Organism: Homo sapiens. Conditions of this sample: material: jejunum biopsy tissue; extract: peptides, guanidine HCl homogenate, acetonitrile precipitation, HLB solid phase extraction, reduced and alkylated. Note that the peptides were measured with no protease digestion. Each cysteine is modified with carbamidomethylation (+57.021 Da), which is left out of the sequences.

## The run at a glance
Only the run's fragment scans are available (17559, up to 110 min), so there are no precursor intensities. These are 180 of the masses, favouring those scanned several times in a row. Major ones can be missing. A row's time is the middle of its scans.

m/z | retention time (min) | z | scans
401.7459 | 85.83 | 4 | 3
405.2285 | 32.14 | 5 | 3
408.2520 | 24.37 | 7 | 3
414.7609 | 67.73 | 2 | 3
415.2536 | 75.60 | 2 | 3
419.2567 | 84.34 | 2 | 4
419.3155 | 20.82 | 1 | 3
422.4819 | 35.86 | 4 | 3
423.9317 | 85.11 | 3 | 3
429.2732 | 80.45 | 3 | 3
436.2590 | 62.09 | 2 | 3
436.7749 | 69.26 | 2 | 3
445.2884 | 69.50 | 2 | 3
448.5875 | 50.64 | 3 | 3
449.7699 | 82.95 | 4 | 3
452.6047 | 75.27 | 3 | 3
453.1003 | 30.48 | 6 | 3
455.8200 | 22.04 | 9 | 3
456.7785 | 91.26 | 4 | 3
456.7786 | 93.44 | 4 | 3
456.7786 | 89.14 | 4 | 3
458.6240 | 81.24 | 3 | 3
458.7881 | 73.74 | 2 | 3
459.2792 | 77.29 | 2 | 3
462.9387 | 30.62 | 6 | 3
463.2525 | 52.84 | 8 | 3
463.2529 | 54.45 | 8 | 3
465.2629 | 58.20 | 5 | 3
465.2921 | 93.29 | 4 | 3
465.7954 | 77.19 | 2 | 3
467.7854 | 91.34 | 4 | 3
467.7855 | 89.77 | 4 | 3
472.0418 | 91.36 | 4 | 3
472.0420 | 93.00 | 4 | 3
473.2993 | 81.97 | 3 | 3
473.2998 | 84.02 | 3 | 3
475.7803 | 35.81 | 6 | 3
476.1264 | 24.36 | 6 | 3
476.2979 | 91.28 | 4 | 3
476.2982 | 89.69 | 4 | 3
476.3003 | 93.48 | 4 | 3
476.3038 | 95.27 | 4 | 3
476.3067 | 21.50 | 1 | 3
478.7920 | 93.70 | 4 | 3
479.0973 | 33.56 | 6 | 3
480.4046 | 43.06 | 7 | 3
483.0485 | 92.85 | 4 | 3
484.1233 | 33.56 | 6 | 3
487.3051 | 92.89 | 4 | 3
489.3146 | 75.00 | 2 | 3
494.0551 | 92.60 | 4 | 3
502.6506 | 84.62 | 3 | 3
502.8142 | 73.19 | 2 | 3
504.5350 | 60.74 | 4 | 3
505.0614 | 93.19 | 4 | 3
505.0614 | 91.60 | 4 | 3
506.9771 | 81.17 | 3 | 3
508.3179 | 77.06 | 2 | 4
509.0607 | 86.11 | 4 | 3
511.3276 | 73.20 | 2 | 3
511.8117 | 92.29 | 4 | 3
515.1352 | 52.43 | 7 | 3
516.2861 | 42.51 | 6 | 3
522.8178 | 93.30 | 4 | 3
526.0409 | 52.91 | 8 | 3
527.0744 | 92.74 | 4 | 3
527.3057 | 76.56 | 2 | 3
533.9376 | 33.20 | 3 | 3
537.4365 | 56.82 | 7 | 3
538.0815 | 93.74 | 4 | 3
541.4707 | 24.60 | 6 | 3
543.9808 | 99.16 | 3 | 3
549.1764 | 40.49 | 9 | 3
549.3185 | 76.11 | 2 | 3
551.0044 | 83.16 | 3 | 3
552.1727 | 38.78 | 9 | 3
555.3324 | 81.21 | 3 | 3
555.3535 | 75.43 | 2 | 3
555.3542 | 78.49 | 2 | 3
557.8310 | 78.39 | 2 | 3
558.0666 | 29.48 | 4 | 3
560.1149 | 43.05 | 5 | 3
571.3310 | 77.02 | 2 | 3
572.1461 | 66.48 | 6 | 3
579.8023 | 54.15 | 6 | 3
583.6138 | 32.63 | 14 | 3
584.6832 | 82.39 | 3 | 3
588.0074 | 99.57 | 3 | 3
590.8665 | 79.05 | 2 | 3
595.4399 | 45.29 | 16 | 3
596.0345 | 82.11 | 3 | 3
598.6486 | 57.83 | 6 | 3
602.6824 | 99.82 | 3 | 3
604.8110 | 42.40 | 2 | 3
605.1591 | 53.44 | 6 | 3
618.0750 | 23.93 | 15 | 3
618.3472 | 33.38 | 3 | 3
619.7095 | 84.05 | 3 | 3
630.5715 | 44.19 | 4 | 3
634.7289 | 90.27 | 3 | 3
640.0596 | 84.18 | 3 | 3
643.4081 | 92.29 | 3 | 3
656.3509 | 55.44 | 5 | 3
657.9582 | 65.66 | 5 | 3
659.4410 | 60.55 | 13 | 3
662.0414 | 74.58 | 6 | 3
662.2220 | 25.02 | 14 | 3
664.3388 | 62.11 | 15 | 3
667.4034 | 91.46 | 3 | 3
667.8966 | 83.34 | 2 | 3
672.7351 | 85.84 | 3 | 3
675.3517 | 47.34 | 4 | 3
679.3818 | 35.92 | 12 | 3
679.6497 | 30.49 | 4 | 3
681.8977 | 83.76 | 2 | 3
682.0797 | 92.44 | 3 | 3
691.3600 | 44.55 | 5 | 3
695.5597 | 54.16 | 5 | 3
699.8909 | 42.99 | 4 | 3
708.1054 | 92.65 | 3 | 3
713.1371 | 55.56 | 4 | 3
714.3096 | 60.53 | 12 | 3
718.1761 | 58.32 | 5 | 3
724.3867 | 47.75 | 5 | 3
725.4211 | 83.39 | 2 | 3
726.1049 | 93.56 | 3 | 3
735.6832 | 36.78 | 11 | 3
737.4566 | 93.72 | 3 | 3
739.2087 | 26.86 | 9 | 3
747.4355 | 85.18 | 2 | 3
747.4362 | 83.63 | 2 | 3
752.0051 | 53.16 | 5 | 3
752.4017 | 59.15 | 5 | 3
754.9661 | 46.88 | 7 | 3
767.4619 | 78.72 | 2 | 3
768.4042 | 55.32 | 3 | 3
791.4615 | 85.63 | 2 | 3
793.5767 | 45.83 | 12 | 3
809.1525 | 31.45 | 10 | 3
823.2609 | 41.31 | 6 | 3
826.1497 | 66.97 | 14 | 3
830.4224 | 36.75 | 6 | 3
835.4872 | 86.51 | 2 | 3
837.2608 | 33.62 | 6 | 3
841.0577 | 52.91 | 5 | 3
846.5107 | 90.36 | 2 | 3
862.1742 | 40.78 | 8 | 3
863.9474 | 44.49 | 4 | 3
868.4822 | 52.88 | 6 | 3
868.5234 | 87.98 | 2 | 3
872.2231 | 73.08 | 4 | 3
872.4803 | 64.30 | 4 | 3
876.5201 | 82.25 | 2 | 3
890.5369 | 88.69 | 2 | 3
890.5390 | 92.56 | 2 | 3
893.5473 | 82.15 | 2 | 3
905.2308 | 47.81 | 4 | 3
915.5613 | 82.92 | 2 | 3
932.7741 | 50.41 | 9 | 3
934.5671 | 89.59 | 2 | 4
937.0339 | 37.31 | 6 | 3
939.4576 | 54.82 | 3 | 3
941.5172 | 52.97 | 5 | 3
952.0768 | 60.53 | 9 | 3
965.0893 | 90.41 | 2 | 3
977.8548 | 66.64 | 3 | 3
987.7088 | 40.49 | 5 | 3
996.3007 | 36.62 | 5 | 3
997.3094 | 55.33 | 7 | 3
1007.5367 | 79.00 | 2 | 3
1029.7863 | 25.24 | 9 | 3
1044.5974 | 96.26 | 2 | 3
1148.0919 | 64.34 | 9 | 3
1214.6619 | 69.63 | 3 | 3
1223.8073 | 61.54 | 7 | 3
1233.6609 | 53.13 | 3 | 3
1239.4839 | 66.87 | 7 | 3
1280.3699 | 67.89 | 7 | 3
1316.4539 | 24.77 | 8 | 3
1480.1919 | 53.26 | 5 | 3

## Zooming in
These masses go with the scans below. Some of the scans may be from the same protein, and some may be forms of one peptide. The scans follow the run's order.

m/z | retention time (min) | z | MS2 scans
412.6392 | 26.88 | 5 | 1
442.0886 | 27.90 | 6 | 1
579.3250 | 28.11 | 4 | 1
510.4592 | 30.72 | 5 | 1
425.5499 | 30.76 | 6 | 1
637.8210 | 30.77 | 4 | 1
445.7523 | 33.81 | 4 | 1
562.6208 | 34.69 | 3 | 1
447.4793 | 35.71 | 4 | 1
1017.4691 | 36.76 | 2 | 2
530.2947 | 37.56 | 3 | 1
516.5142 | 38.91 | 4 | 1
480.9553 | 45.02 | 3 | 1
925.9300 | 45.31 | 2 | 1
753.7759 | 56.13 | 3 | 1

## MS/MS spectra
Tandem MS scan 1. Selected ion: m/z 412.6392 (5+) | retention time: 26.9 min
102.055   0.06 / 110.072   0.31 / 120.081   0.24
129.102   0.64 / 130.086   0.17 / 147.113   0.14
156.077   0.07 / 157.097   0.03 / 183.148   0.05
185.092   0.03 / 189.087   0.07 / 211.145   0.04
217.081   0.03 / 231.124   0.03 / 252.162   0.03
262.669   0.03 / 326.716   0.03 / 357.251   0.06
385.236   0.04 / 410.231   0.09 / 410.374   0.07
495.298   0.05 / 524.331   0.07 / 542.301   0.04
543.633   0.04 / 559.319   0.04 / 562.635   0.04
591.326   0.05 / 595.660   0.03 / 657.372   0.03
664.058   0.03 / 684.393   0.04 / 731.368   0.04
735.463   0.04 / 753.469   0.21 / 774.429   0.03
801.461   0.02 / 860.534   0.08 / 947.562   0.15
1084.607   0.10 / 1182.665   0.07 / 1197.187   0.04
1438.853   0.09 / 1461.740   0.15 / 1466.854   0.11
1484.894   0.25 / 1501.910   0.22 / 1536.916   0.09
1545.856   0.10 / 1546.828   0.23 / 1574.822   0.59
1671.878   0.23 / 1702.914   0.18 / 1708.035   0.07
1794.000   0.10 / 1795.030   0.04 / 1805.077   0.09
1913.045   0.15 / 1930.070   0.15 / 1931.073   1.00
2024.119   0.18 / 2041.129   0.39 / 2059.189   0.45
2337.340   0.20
Assignments: 147.113: y1+ +K, 357.251: y3+ +PL, 860.534: y7+, 947.562: y8+ +S, 1084.607: y9+ +H, 657.372: y12++ +GAT, 1794.000: y17+, 1931.073: y18+ +H, 1702.914: b16+, 1913.045: b18+ +PL, 129.102: y1-H2O+, 130.086: y1-NH3+, 559.319: b5-NH3+, 591.326: b12-H2O++, 110.072: imm H, 120.081: imm F
Sequences that fit: {"KHGRPGIGATHSSRFIPLK": 0.90}
From: Small ribosomal subunit protein uS19 (RPS15, P62841)

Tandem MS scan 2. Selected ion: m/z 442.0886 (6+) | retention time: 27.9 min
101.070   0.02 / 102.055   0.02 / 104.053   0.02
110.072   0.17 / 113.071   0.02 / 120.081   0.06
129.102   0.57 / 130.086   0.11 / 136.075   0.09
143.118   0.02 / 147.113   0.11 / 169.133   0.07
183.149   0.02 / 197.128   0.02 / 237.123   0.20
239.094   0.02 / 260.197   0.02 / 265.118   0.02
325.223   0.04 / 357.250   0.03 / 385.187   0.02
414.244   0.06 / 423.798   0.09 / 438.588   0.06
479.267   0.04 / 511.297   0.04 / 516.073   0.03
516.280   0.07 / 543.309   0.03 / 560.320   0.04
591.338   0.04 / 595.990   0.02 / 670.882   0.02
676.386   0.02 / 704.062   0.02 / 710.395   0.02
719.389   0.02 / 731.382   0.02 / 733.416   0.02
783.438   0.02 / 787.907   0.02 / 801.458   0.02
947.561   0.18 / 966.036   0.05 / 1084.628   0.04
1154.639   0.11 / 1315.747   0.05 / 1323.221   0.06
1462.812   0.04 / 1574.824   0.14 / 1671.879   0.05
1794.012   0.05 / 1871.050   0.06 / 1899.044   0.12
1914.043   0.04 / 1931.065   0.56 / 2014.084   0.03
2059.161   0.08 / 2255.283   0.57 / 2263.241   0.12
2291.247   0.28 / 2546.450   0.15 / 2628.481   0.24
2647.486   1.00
Compared with scan 1, the neutral mass is about 588.33 Da heavier. Shared peaks include that scan's y1+, y3+, y8+, y9+, y17+ and y18+. Moved by the same mass: that scan's b16+ to 2291.247 (b21+ here).
Assignments: 147.113: y1+ +K, 260.197: y2+ +L, 357.250: y3+ +P, 947.561: y8+, 1084.628: y9+ +H, 1794.012: y17+, 1931.065: y18+ +H, 966.036: y18++, 2059.161: y19+ +K, 2255.283: y21+ +PV, 2546.450: y23+ +YK, 265.118: b2+ +TY, 1462.812: b14+, 2291.247: b21+, 129.102: y1-H2O+, 130.086: y1-NH3+, 733.416: y14-H2O++, 1914.043: y18-NH3+, 2014.084: b19-NH3+, 237.123: a2+, 2263.241: a21+, 2647.486: precursor+, 169.133: PV-CO internal, 197.128: PV internal, 325.223: KPV internal, 110.072: imm H, 120.081: imm F, 136.075: imm Y
Sequences that fit: {"TYKPVKHGRPGIGATHSSRFIPLK": 0.99}
From: Small ribosomal subunit protein uS19 (RPS15, P62841)

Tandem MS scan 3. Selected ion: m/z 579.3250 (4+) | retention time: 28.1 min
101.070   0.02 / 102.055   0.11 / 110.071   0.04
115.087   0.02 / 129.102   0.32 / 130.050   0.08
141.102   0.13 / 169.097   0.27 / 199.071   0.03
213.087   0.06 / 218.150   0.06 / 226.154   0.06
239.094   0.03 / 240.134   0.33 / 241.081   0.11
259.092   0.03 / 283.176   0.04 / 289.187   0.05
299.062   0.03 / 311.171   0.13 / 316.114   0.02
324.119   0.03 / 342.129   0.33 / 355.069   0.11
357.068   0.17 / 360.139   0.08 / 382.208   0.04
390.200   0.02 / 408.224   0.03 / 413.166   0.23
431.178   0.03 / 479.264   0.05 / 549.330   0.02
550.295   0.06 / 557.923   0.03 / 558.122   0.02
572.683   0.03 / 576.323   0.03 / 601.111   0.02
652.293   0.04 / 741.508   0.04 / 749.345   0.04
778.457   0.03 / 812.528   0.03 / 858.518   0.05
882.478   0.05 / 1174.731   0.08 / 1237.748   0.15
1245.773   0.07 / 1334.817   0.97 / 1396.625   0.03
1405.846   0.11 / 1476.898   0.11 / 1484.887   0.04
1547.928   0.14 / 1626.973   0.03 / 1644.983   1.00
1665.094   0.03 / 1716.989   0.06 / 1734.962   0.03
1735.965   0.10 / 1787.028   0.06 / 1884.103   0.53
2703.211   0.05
Assignments: 289.187: y3+ +KAA, 741.508: y7+, 812.528: y8+ +A, 1237.748: y12+, 1334.817: y13+ +P, 1405.846: y14+ +A, 1476.898: y15+ +A, 1547.928: y16+ +A, 1644.983: y17+ +P, 858.518: y18++ +A, 572.683: y18+++, 1787.028: y19+ +A, 1884.103: y20+ +P, 130.050: b1+ +(+42.01)-S, 259.092: b2+ +E, 360.139: b3+ +T, 431.178: b4+ +A, 1626.973: y17-H2O+, 241.081: b2-H2O+, 342.129: b3-H2O+, 413.166: b4-H2O+, 652.293: b7-H2O+, 749.345: b8-H2O+, 102.055: a1+, 141.102: AP-CO internal, 169.097: AP internal, 240.134: APA internal, 311.171: APAA internal, 408.224: PAAPA internal, 479.264: PAAPAA internal
Sequences that fit: {"(+42.01)-SETAPAAPAAAPPAEKAPVKKKAA": 0.99}
From: Histone H1.2 (H1-2, P16403)

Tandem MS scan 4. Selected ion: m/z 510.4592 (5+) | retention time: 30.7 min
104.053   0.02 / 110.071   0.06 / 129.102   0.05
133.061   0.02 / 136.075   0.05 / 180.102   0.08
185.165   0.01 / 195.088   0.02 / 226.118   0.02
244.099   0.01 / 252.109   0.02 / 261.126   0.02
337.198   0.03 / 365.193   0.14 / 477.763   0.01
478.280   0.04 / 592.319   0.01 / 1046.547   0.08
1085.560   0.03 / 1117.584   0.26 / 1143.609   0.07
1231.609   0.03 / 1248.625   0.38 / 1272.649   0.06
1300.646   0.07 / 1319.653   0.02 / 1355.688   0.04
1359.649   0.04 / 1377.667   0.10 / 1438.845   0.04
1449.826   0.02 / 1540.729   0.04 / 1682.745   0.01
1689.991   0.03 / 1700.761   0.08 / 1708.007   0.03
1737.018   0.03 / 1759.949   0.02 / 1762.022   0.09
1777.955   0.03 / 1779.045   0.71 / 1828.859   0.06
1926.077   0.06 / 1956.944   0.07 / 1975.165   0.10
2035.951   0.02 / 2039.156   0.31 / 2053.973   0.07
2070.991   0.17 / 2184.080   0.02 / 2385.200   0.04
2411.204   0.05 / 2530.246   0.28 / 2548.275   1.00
Assignments: 1046.547: y8+, 1117.584: y9+ +A, 1248.625: y10+ +M, 1377.667: y11+ +E, 1540.729: y12+ +Y, 1700.761: y13+ +C, 1828.859: y14+ +K, 1956.944: y15+ +K, 2070.991: y16+ +N, 2184.080: y17+ +I, 2411.204: y20+ +GGL, 195.088: b2+ +HG, 252.109: b3+ +G, 365.193: b4+ +L, 478.280: b5+ +I, 592.319: b6+ +N, 1300.646: b11+, 1231.609: y10-NH3+, 1359.649: y11-H2O+, 1682.745: y13-H2O+, 2053.973: y16-NH3+, 337.198: a4+, 1272.649: a11+, 2548.275: precursor+, 104.053: imm M, 110.071: imm H, 136.075: imm Y
Sequences that fit: {"HGGLINKKCYEMASHLRRSQY": 0.99}
From: Profilin-1 (PFN1, P07737)

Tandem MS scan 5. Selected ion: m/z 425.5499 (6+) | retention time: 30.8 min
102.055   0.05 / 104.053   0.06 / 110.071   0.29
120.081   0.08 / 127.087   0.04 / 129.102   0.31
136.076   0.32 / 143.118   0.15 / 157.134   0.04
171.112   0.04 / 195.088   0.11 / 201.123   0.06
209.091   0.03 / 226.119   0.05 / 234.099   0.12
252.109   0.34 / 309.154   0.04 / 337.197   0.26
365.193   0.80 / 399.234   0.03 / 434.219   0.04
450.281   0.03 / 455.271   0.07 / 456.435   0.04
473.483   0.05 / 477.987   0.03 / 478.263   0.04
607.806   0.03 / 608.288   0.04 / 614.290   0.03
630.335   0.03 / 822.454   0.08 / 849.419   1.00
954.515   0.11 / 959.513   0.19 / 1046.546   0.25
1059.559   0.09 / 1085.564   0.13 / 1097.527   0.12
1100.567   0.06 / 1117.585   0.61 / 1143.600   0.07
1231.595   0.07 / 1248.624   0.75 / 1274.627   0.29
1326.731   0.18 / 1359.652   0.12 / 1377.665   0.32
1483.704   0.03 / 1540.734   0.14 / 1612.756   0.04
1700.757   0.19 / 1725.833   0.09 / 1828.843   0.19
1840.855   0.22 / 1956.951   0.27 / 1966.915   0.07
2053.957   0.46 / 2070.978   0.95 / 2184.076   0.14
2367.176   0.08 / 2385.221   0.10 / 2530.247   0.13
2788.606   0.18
The same neutral mass as scan 4, at another charge and at about the same time. Recurring here: that scan's y10+, y11+, y12+, y13+, y14+, y15+, y16+ and y17+.
Assignments: 822.454: y6+, 959.513: y7+ +H, 1046.546: y8+ +S, 1117.585: y9+ +A, 1248.624: y10+ +M, 1377.665: y11+ +E, 1540.734: y12+ +Y, 1700.757: y13+ +C, 1828.843: y14+ +K, 1956.951: y15+ +K, 2070.978: y16+ +N, 2184.076: y17+ +I, 195.088: b2+ +HG, 252.109: b3+ +G, 365.193: b4+ +L, 434.219: b11+++, 2367.176: b20+, 1100.567: y9-NH3+, 1231.595: y10-NH3+, 1359.652: y11-H2O+, 2053.957: y16-NH3+, 234.099: b3-H2O+, 337.197: a4+, 1274.627: precursor++, 102.055: imm E, 104.053: imm M, 110.071: imm H, 136.076: imm Y
Sequences that fit: {"HGGLINKKCYEMASHLRRSQY": 0.99}
From: Profilin-1 (PFN1, P07737)
Likely co-fragmented peptide: LGLDLEEKEPGDHERAKST [z=5] - 171.112: b2+, 1097.527: y10+, 1483.704: y13+, 1612.756: y14+, 1725.833: y15+, 1840.855: y16+

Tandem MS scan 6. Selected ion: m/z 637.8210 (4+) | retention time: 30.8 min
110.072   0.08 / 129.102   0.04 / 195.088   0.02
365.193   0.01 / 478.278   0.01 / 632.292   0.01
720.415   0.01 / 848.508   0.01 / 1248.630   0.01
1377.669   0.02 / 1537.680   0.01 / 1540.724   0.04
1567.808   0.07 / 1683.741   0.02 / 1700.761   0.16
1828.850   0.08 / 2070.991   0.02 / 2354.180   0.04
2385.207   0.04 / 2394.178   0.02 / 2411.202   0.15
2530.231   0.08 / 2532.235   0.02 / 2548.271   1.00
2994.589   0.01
Same neutral mass as scan 5, at another charge and at about the same time. The peaks in common include that scan's b2+, b4+, y10+, y11+, y12+, y13+, y14+ and y16+.
Assignments: 1248.630: y10+, 1377.669: y11+ +E, 1540.724: y12+ +Y, 1700.761: y13+ +C, 1828.850: y14+ +K, 2070.991: y16+ +NK, 2354.180: y19+ +GLI, 2411.202: y20+ +G, 195.088: b2+ +HG, 365.193: b4+ +GL, 478.278: b5+ +I, 720.415: b7+ +NK, 848.508: b8+ +K, 1683.741: y13-NH3+, 2394.178: y20-NH3+, 2548.271: precursor+, 110.072: imm H
Sequences that fit: {"HGGLINKKCYEMASHLRRSQY": 0.90}
From: Profilin-1 (PFN1, P07737)

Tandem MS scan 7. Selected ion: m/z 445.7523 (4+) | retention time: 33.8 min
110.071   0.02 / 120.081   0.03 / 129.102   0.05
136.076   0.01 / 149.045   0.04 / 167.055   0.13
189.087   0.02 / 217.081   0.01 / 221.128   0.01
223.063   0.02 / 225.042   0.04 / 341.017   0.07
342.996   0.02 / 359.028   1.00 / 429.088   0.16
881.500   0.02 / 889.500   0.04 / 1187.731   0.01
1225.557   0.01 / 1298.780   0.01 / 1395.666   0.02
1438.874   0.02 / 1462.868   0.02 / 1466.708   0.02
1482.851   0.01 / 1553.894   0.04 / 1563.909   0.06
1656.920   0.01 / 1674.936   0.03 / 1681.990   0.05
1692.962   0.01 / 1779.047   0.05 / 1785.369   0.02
Assignments: 1187.731: y10+, 1462.868: y12+ +FQ, 1563.909: y13+ +T, 1692.962: y14+ +E, 217.081: b2+ +SE, 1674.936: b14+, 1298.780: y11-NH3+, 1656.920: b14-H2O+, 189.087: a2+, 120.081: imm F
Sequences that fit: {"SETFQKVKEKLKIDS": 0.90}
From: Apolipoprotein C-I (APOC1, P02654)

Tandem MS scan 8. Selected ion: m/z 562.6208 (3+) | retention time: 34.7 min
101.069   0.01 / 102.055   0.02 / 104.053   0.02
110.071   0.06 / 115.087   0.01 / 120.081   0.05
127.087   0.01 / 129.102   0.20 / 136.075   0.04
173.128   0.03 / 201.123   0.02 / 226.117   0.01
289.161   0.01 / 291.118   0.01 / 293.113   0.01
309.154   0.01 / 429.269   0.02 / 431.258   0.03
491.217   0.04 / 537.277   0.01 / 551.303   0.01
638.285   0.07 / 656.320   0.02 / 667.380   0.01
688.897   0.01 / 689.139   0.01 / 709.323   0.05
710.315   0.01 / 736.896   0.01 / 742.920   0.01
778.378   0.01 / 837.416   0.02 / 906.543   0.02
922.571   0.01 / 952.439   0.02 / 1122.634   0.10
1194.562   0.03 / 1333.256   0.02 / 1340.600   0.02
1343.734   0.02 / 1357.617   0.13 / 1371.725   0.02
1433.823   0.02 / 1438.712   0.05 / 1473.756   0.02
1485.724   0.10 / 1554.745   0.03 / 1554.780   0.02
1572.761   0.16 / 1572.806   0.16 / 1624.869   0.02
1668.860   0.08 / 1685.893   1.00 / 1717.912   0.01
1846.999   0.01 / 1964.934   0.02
Assignments: 289.161: y2+ +RN, 491.217: y4+ +SD, 638.285: y5+ +F, 709.323: y6+ +A, 837.416: y7+ +K, 952.439: y8+ +D, 1194.562: y10+ +EL, 1357.617: y11+ +Y, 1485.724: y12+ +K, 1572.761: y13+ +S, 201.123: b2+ +IS, 1340.600: y11-NH3+, 1554.745: y13-H2O+, 778.378: y13-NH3++, 173.128: a2+, 102.055: imm E, 120.081: imm F, 136.075: imm Y
Sequences that fit: {"ISKYELDKAFSDRN": 0.99}
From: Complement C3 (C3, P01024)

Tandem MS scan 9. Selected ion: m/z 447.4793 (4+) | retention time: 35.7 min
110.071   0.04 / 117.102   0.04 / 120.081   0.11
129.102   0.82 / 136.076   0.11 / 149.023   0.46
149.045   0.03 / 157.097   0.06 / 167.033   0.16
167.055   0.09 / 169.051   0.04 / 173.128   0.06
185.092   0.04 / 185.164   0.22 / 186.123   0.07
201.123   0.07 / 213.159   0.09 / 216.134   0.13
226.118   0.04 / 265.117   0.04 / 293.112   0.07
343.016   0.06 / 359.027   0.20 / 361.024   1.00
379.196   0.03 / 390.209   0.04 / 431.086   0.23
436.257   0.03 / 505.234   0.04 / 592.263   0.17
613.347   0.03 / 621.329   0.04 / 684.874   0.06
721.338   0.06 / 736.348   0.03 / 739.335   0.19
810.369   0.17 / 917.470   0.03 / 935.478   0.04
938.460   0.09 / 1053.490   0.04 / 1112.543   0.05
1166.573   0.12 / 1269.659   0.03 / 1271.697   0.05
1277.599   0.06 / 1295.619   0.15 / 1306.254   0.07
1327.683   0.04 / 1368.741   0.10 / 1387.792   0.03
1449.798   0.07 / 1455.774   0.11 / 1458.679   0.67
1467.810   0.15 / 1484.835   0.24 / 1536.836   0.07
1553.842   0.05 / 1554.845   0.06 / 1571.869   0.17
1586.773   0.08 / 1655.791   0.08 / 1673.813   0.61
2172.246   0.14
Against scan 8, the neutral mass is about 101.05 Da heavier. The peaks in common include scan 8's b2+. Shifted by that mass: that scan's y2+ to 390.209 (y3+ here), y4+ to 592.263 (y5+ here), y5+ to 739.335 (y6+ here), y6+ to 810.369 (y7+ here), y7+ to 938.460 (y8+ here).
Assignments: 390.209: y3+ +RNT, 505.234: y4+ +D, 592.263: y5+ +S, 739.335: y6+ +F, 810.369: y7+ +A, 938.460: y8+ +K, 1053.490: y9+ +D, 1166.573: y10+ +L, 1295.619: y11+ +E, 1458.679: y12+ +Y, 1586.773: y13+ +K, 1673.813: y14+ +S, 201.123: b2+ +IS, 621.329: b5+ +KYE, 1277.599: y11-H2O+, 1655.791: y14-H2O+, 173.128: a2+, 379.196: SKY internal, 120.081: imm F, 136.076: imm Y
Sequences that fit: {"ISKYELDKAFSDRNT": 0.99}
From: Complement C3 (C3, P01024)

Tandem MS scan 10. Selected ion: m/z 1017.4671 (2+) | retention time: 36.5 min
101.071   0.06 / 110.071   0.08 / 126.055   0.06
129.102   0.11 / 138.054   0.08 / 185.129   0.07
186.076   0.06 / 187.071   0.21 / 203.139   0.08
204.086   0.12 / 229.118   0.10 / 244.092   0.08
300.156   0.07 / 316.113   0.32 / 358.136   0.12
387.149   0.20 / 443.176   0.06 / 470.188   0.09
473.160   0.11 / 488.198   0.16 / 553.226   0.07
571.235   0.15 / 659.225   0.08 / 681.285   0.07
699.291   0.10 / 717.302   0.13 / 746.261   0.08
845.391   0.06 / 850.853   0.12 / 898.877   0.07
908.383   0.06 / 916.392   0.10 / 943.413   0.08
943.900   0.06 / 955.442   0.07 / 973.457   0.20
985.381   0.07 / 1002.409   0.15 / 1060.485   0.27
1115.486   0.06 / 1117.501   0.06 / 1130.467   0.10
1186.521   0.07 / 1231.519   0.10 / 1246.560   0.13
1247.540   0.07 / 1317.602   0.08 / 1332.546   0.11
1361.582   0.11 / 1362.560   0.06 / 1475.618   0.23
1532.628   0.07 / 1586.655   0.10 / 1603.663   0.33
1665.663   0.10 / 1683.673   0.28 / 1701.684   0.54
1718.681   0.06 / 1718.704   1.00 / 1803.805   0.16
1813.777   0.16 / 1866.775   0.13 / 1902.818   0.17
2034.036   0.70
Assignments: 203.139: y2+ +AI, 1317.602: y12+, 187.071: b2+ +AD, 316.113: b3+ +E, 387.149: b4+ +A, 488.198: b5+ +T, 717.302: b7+ +TQ, 845.391: b8+ +K, 973.457: b9+ +Q, 1060.485: b10+ +S, 1117.501: b11+ +G, 1246.560: b12+ +E, 1361.582: b13+ +D, 681.285: b13++, 1475.618: b14+ +N, 1603.663: b15+ +Q, 1718.704: b16+ +D, 916.392: b17++ +L, 1902.818: b18+ +A, 185.129: y2-H2O+, 470.188: b5-H2O+, 571.235: b6-H2O+, 699.291: b7-H2O+, 955.442: b9-H2O+, 1586.655: b15-NH3+, 1701.684: b16-NH3+, 850.853: b16-H2O++, 1813.777: b17-H2O+, 943.413: b18-NH3++, 229.118: DL internal, 244.092: QD internal, 300.156: DLA internal, 358.136: DNQ internal, 473.160: DNQD internal, 101.071: imm Q
Sequences that fit: {"ADEATTQKQSGEDNQDLAI": 0.99}
From: Defensin alpha 5 (DEFA5, Q01523)

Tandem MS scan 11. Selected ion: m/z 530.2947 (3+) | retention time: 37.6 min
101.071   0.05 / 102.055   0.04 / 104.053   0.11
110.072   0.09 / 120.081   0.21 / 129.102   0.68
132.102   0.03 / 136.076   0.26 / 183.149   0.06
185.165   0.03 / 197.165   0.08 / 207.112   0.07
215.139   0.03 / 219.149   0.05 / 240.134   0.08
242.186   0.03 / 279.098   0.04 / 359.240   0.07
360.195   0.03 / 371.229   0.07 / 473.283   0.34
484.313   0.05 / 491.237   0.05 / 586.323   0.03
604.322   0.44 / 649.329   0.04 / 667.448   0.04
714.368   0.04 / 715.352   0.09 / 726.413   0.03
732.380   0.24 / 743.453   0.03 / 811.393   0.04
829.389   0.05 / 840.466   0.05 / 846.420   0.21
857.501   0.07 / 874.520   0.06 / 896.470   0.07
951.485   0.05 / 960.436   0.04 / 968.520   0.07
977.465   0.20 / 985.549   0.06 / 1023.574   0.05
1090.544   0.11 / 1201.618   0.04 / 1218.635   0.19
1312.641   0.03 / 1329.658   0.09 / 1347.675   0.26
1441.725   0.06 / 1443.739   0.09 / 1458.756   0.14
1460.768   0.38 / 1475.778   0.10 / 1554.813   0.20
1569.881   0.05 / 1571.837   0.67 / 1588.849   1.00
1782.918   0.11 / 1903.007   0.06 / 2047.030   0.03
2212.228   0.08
Assignments: 132.102: y1+ +L, 359.240: y3+ +AR, 473.283: y4+ +N, 604.322: y5+ +M, 732.380: y6+ +Q, 846.420: y7+ +N, 977.465: y8+ +M, 1090.544: y9+ +L, 1218.635: y10+ +K, 1347.675: y11+ +E, 1460.768: y12+ +L, 242.186: b2+ +KL, 371.229: b3+ +E, 743.453: b6+ +KLM, 985.549: b8+ +NQ, 715.352: y6-NH3+, 960.436: y8-NH3+, 1201.618: y10-NH3+, 1443.739: y12-NH3+, 840.466: b7-NH3+, 968.520: b8-NH3+, 484.313: LEKL internal, 101.071: imm Q, 102.055: imm E, 104.053: imm M
Sequences that fit: {"KLEKLMNQMNARL": 0.99}
From: Hydroxysteroid dehydrogenase-like protein 2 (HSDL2, Q6YN16)

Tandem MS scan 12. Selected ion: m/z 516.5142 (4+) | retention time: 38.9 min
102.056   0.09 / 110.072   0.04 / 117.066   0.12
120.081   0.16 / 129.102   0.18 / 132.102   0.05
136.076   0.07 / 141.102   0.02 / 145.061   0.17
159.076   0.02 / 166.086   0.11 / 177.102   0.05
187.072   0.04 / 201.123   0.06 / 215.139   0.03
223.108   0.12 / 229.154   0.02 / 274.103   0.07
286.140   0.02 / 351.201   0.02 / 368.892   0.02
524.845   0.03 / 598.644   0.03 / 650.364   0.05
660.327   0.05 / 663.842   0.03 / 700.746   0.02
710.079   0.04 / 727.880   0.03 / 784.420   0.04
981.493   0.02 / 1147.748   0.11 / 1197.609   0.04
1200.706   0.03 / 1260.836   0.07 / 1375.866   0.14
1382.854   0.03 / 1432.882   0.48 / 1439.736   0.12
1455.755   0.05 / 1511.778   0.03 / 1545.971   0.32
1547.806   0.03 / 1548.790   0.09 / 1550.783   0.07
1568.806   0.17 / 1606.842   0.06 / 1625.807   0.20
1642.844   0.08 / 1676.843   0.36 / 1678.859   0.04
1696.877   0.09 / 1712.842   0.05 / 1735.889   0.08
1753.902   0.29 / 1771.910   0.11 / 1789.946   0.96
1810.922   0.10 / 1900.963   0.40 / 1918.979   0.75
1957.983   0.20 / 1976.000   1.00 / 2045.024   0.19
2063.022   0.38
Assignments: 166.086: y1+ +F, 223.108: y2+ +G, 351.201: y3+ +K, 1547.806: y13+, 1676.843: y14+ +E, 1789.946: y15+ +L, 1918.979: y16+ +E, 1976.000: y17+ +G, 145.061: b2+ +SG, 274.103: b3+ +E, 1712.842: b15+, 1771.910: y15-H2O+, 1900.963: y16-H2O+, 1957.983: y17-H2O+, 117.066: a2+, 2063.022: precursor+, 159.076: GE-CO internal, 187.072: GE internal, 201.123: VT internal, 215.139: TL internal, 102.056: imm E, 110.072: imm H, 120.081: imm F
Sequences that fit: {"SGELEHVTRRTLSMDKGF": 0.90}
From: ATP-dependent 6-phosphofructokinase, liver type (PFKL, P17858)

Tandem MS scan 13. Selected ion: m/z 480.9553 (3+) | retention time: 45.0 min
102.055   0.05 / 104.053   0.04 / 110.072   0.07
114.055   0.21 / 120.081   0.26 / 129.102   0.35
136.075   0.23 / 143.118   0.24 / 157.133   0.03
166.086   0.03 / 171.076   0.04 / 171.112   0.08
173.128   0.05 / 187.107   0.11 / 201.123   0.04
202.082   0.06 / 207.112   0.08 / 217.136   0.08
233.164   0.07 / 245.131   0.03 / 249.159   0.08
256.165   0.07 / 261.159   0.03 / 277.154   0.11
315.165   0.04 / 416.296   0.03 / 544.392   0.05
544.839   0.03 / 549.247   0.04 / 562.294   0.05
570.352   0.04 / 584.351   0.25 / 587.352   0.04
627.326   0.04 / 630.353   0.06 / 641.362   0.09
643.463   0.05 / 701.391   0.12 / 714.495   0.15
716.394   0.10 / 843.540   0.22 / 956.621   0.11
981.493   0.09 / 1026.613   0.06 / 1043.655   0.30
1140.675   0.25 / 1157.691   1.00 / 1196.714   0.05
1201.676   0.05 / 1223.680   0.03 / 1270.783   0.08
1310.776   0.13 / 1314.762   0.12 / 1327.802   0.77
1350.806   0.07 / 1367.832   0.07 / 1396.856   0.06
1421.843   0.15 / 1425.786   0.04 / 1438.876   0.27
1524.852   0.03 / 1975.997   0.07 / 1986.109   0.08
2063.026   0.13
Assignments: 416.296: y3+ +RKI, 544.392: y4+ +K, 643.463: y5+ +V, 714.495: y6+ +A, 843.540: y7+ +E, 956.621: y8+ +L, 1043.655: y9+ +S, 1157.691: y10+ +N, 1270.783: y11+ +L, 1327.802: y12+ +G, 114.055: b1+ +(+42.01)-A, 171.076: b2+ +G, 1140.675: y10-NH3+, 570.352: y10-H2O++, 1310.776: y12-NH3+, 256.165: a3+, 143.118: GL-CO internal, 171.112: GL internal, 173.128: SL-CO internal, 201.123: SL internal, 202.082: NS internal, 315.165: LNS internal, 102.055: imm E
Sequences that fit: {"(+42.01)-AGLNSLEAVKRKI": 0.99}
From: Tropomyosin alpha-4 chain (TPM4, P67936)

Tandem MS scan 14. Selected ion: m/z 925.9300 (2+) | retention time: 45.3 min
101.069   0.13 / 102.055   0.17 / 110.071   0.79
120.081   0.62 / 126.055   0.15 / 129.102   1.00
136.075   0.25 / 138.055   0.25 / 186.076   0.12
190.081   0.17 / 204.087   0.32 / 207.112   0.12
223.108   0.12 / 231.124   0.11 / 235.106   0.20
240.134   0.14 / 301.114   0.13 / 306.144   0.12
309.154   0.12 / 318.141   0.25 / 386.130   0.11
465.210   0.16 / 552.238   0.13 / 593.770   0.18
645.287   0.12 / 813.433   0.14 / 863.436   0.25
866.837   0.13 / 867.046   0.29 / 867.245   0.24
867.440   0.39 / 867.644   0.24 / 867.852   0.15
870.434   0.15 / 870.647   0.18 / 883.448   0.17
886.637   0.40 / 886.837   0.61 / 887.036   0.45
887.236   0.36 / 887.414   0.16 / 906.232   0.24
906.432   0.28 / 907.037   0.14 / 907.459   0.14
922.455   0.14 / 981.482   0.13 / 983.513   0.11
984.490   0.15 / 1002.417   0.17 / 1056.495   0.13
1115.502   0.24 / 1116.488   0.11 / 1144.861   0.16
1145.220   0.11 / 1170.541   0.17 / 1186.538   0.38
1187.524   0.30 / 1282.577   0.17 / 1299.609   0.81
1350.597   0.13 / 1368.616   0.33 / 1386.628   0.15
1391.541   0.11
Assignments: 190.081: y2+ +NG, 318.141: y4+ +AG, 465.210: y5+ +F, 552.238: y6+ +S, 645.287: b6+, 1002.417: b9+ +NQD, 1115.502: b10+ +L, 1186.538: b11+ +A, 593.770: b11++, 1299.609: b12+ +I, 1386.628: b13+ +S, 301.114: y4-NH3+, 240.134: b2-NH3+, 1282.577: b12-NH3+, 1368.616: b13-H2O+, 306.144: SFA internal, 101.069: imm Q, 102.055: imm E, 120.081: imm F
Sequences that fit: {"KQSGEDNQDLAISFAGNG": 0.90}
From: Defensin alpha 5 (DEFA5, Q01523)

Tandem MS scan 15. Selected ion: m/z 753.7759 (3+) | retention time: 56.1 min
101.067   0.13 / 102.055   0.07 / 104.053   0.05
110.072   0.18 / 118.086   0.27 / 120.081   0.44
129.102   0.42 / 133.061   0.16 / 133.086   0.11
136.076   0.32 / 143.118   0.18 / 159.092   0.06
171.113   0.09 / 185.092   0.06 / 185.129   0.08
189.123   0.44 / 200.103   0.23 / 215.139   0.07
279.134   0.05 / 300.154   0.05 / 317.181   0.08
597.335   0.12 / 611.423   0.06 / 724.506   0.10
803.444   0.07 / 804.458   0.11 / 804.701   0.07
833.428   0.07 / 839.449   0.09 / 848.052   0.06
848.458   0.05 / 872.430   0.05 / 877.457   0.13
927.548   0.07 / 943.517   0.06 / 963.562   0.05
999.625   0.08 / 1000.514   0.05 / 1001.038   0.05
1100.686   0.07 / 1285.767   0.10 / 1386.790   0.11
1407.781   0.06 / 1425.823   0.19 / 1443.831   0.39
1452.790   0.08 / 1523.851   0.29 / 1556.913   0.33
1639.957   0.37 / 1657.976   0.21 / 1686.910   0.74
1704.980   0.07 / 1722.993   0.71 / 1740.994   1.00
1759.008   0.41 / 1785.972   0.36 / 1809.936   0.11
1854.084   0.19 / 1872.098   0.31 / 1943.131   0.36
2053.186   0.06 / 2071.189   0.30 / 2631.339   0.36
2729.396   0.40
Assignments: 118.086: y1+ +V, 189.123: y2+ +A, 317.181: y3+ +Q, 171.113: b2+ +AV, 611.423: b6+, 724.506: b7+ +I, 999.625: b10+ +FGA, 1100.686: b11+ +T, 1285.767: b13+ +GQ, 1443.831: b15+ +TG, 1556.913: b16+ +L, 1657.976: b17+ +T, 1759.008: b18+ +T, 1872.098: b19+ +L, 1943.131: b20+ +A, 2071.189: b21+ +Q, 300.154: y3-NH3+, 1425.823: b15-H2O+, 1639.957: b17-H2O+, 1740.994: b18-H2O+, 1854.084: b19-H2O+, 927.548: b19-H2O++, 963.562: b20-NH3++, 2053.186: b21-H2O+, 143.118: a2+, 185.129: IA internal, 200.103: AQ internal, 215.139: LT internal, 120.081: imm F
Sequences that fit: {"AVKKIAIFGATGQTGLTTLAQAV": 0.99}
From: Flavin reductase (NADPH) (BLVRB, P30043)

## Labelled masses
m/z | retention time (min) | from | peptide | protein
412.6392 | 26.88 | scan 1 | KHGRPGIGATHSSRFIPLK | RPS15
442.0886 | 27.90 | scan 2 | TYKPVKHGRPGIGATHSSRFIPLK | RPS15
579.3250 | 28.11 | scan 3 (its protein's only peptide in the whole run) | (+42.01)-SETAPAAPAAAPPAEKAPVKKKAA | H1-2 (rests on one peptide)
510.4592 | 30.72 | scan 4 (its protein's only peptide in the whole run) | HGGLINKKCYEMASHLRRSQY | PFN1 (rests on one peptide)
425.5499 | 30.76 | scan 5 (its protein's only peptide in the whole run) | HGGLINKKCYEMASHLRRSQY | PFN1 (rests on one peptide)
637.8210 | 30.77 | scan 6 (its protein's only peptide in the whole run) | HGGLINKKCYEMASHLRRSQY | PFN1 (rests on one peptide)
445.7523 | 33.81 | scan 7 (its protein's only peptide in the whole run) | SETFQKVKEKLKIDS | APOC1 (rests on one peptide)
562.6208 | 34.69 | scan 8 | ISKYELDKAFSDRN | C3
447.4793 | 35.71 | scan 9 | ISKYELDKAFSDRNT | C3
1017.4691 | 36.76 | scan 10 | ADEATTQKQSGEDNQDLAI | DEFA5
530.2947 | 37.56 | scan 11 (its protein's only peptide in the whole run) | KLEKLMNQMNARL | HSDL2 (rests on one peptide)
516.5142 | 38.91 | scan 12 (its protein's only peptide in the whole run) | SGELEHVTRRTLSMDKGF | PFKL (rests on one peptide)
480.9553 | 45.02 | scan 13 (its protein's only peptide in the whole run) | (+42.01)-AGLNSLEAVKRKI | TPM4 (rests on one peptide)
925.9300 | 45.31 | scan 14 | KQSGEDNQDLAISFAGNG | DEFA5
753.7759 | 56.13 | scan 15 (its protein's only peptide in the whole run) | AVKKIAIFGATGQTGLTTLAQAV | BLVRB (rests on one peptide)

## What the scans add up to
- Scans 1 and 2: 2 peptides of Small ribosomal subunit protein uS19 (RPS15, P62841). These scans cover residues 122-145 of its 145 residues.
- Scans 8 and 9: 2 peptides of Complement C3 (C3, P01024). These scans cover residues 1429-1443 of its 1663 residues.
- Scans 10 and 14: 2 peptides of Defensin alpha 5 (DEFA5, Q01523). These scans cover residues 26-50 of its 94 residues.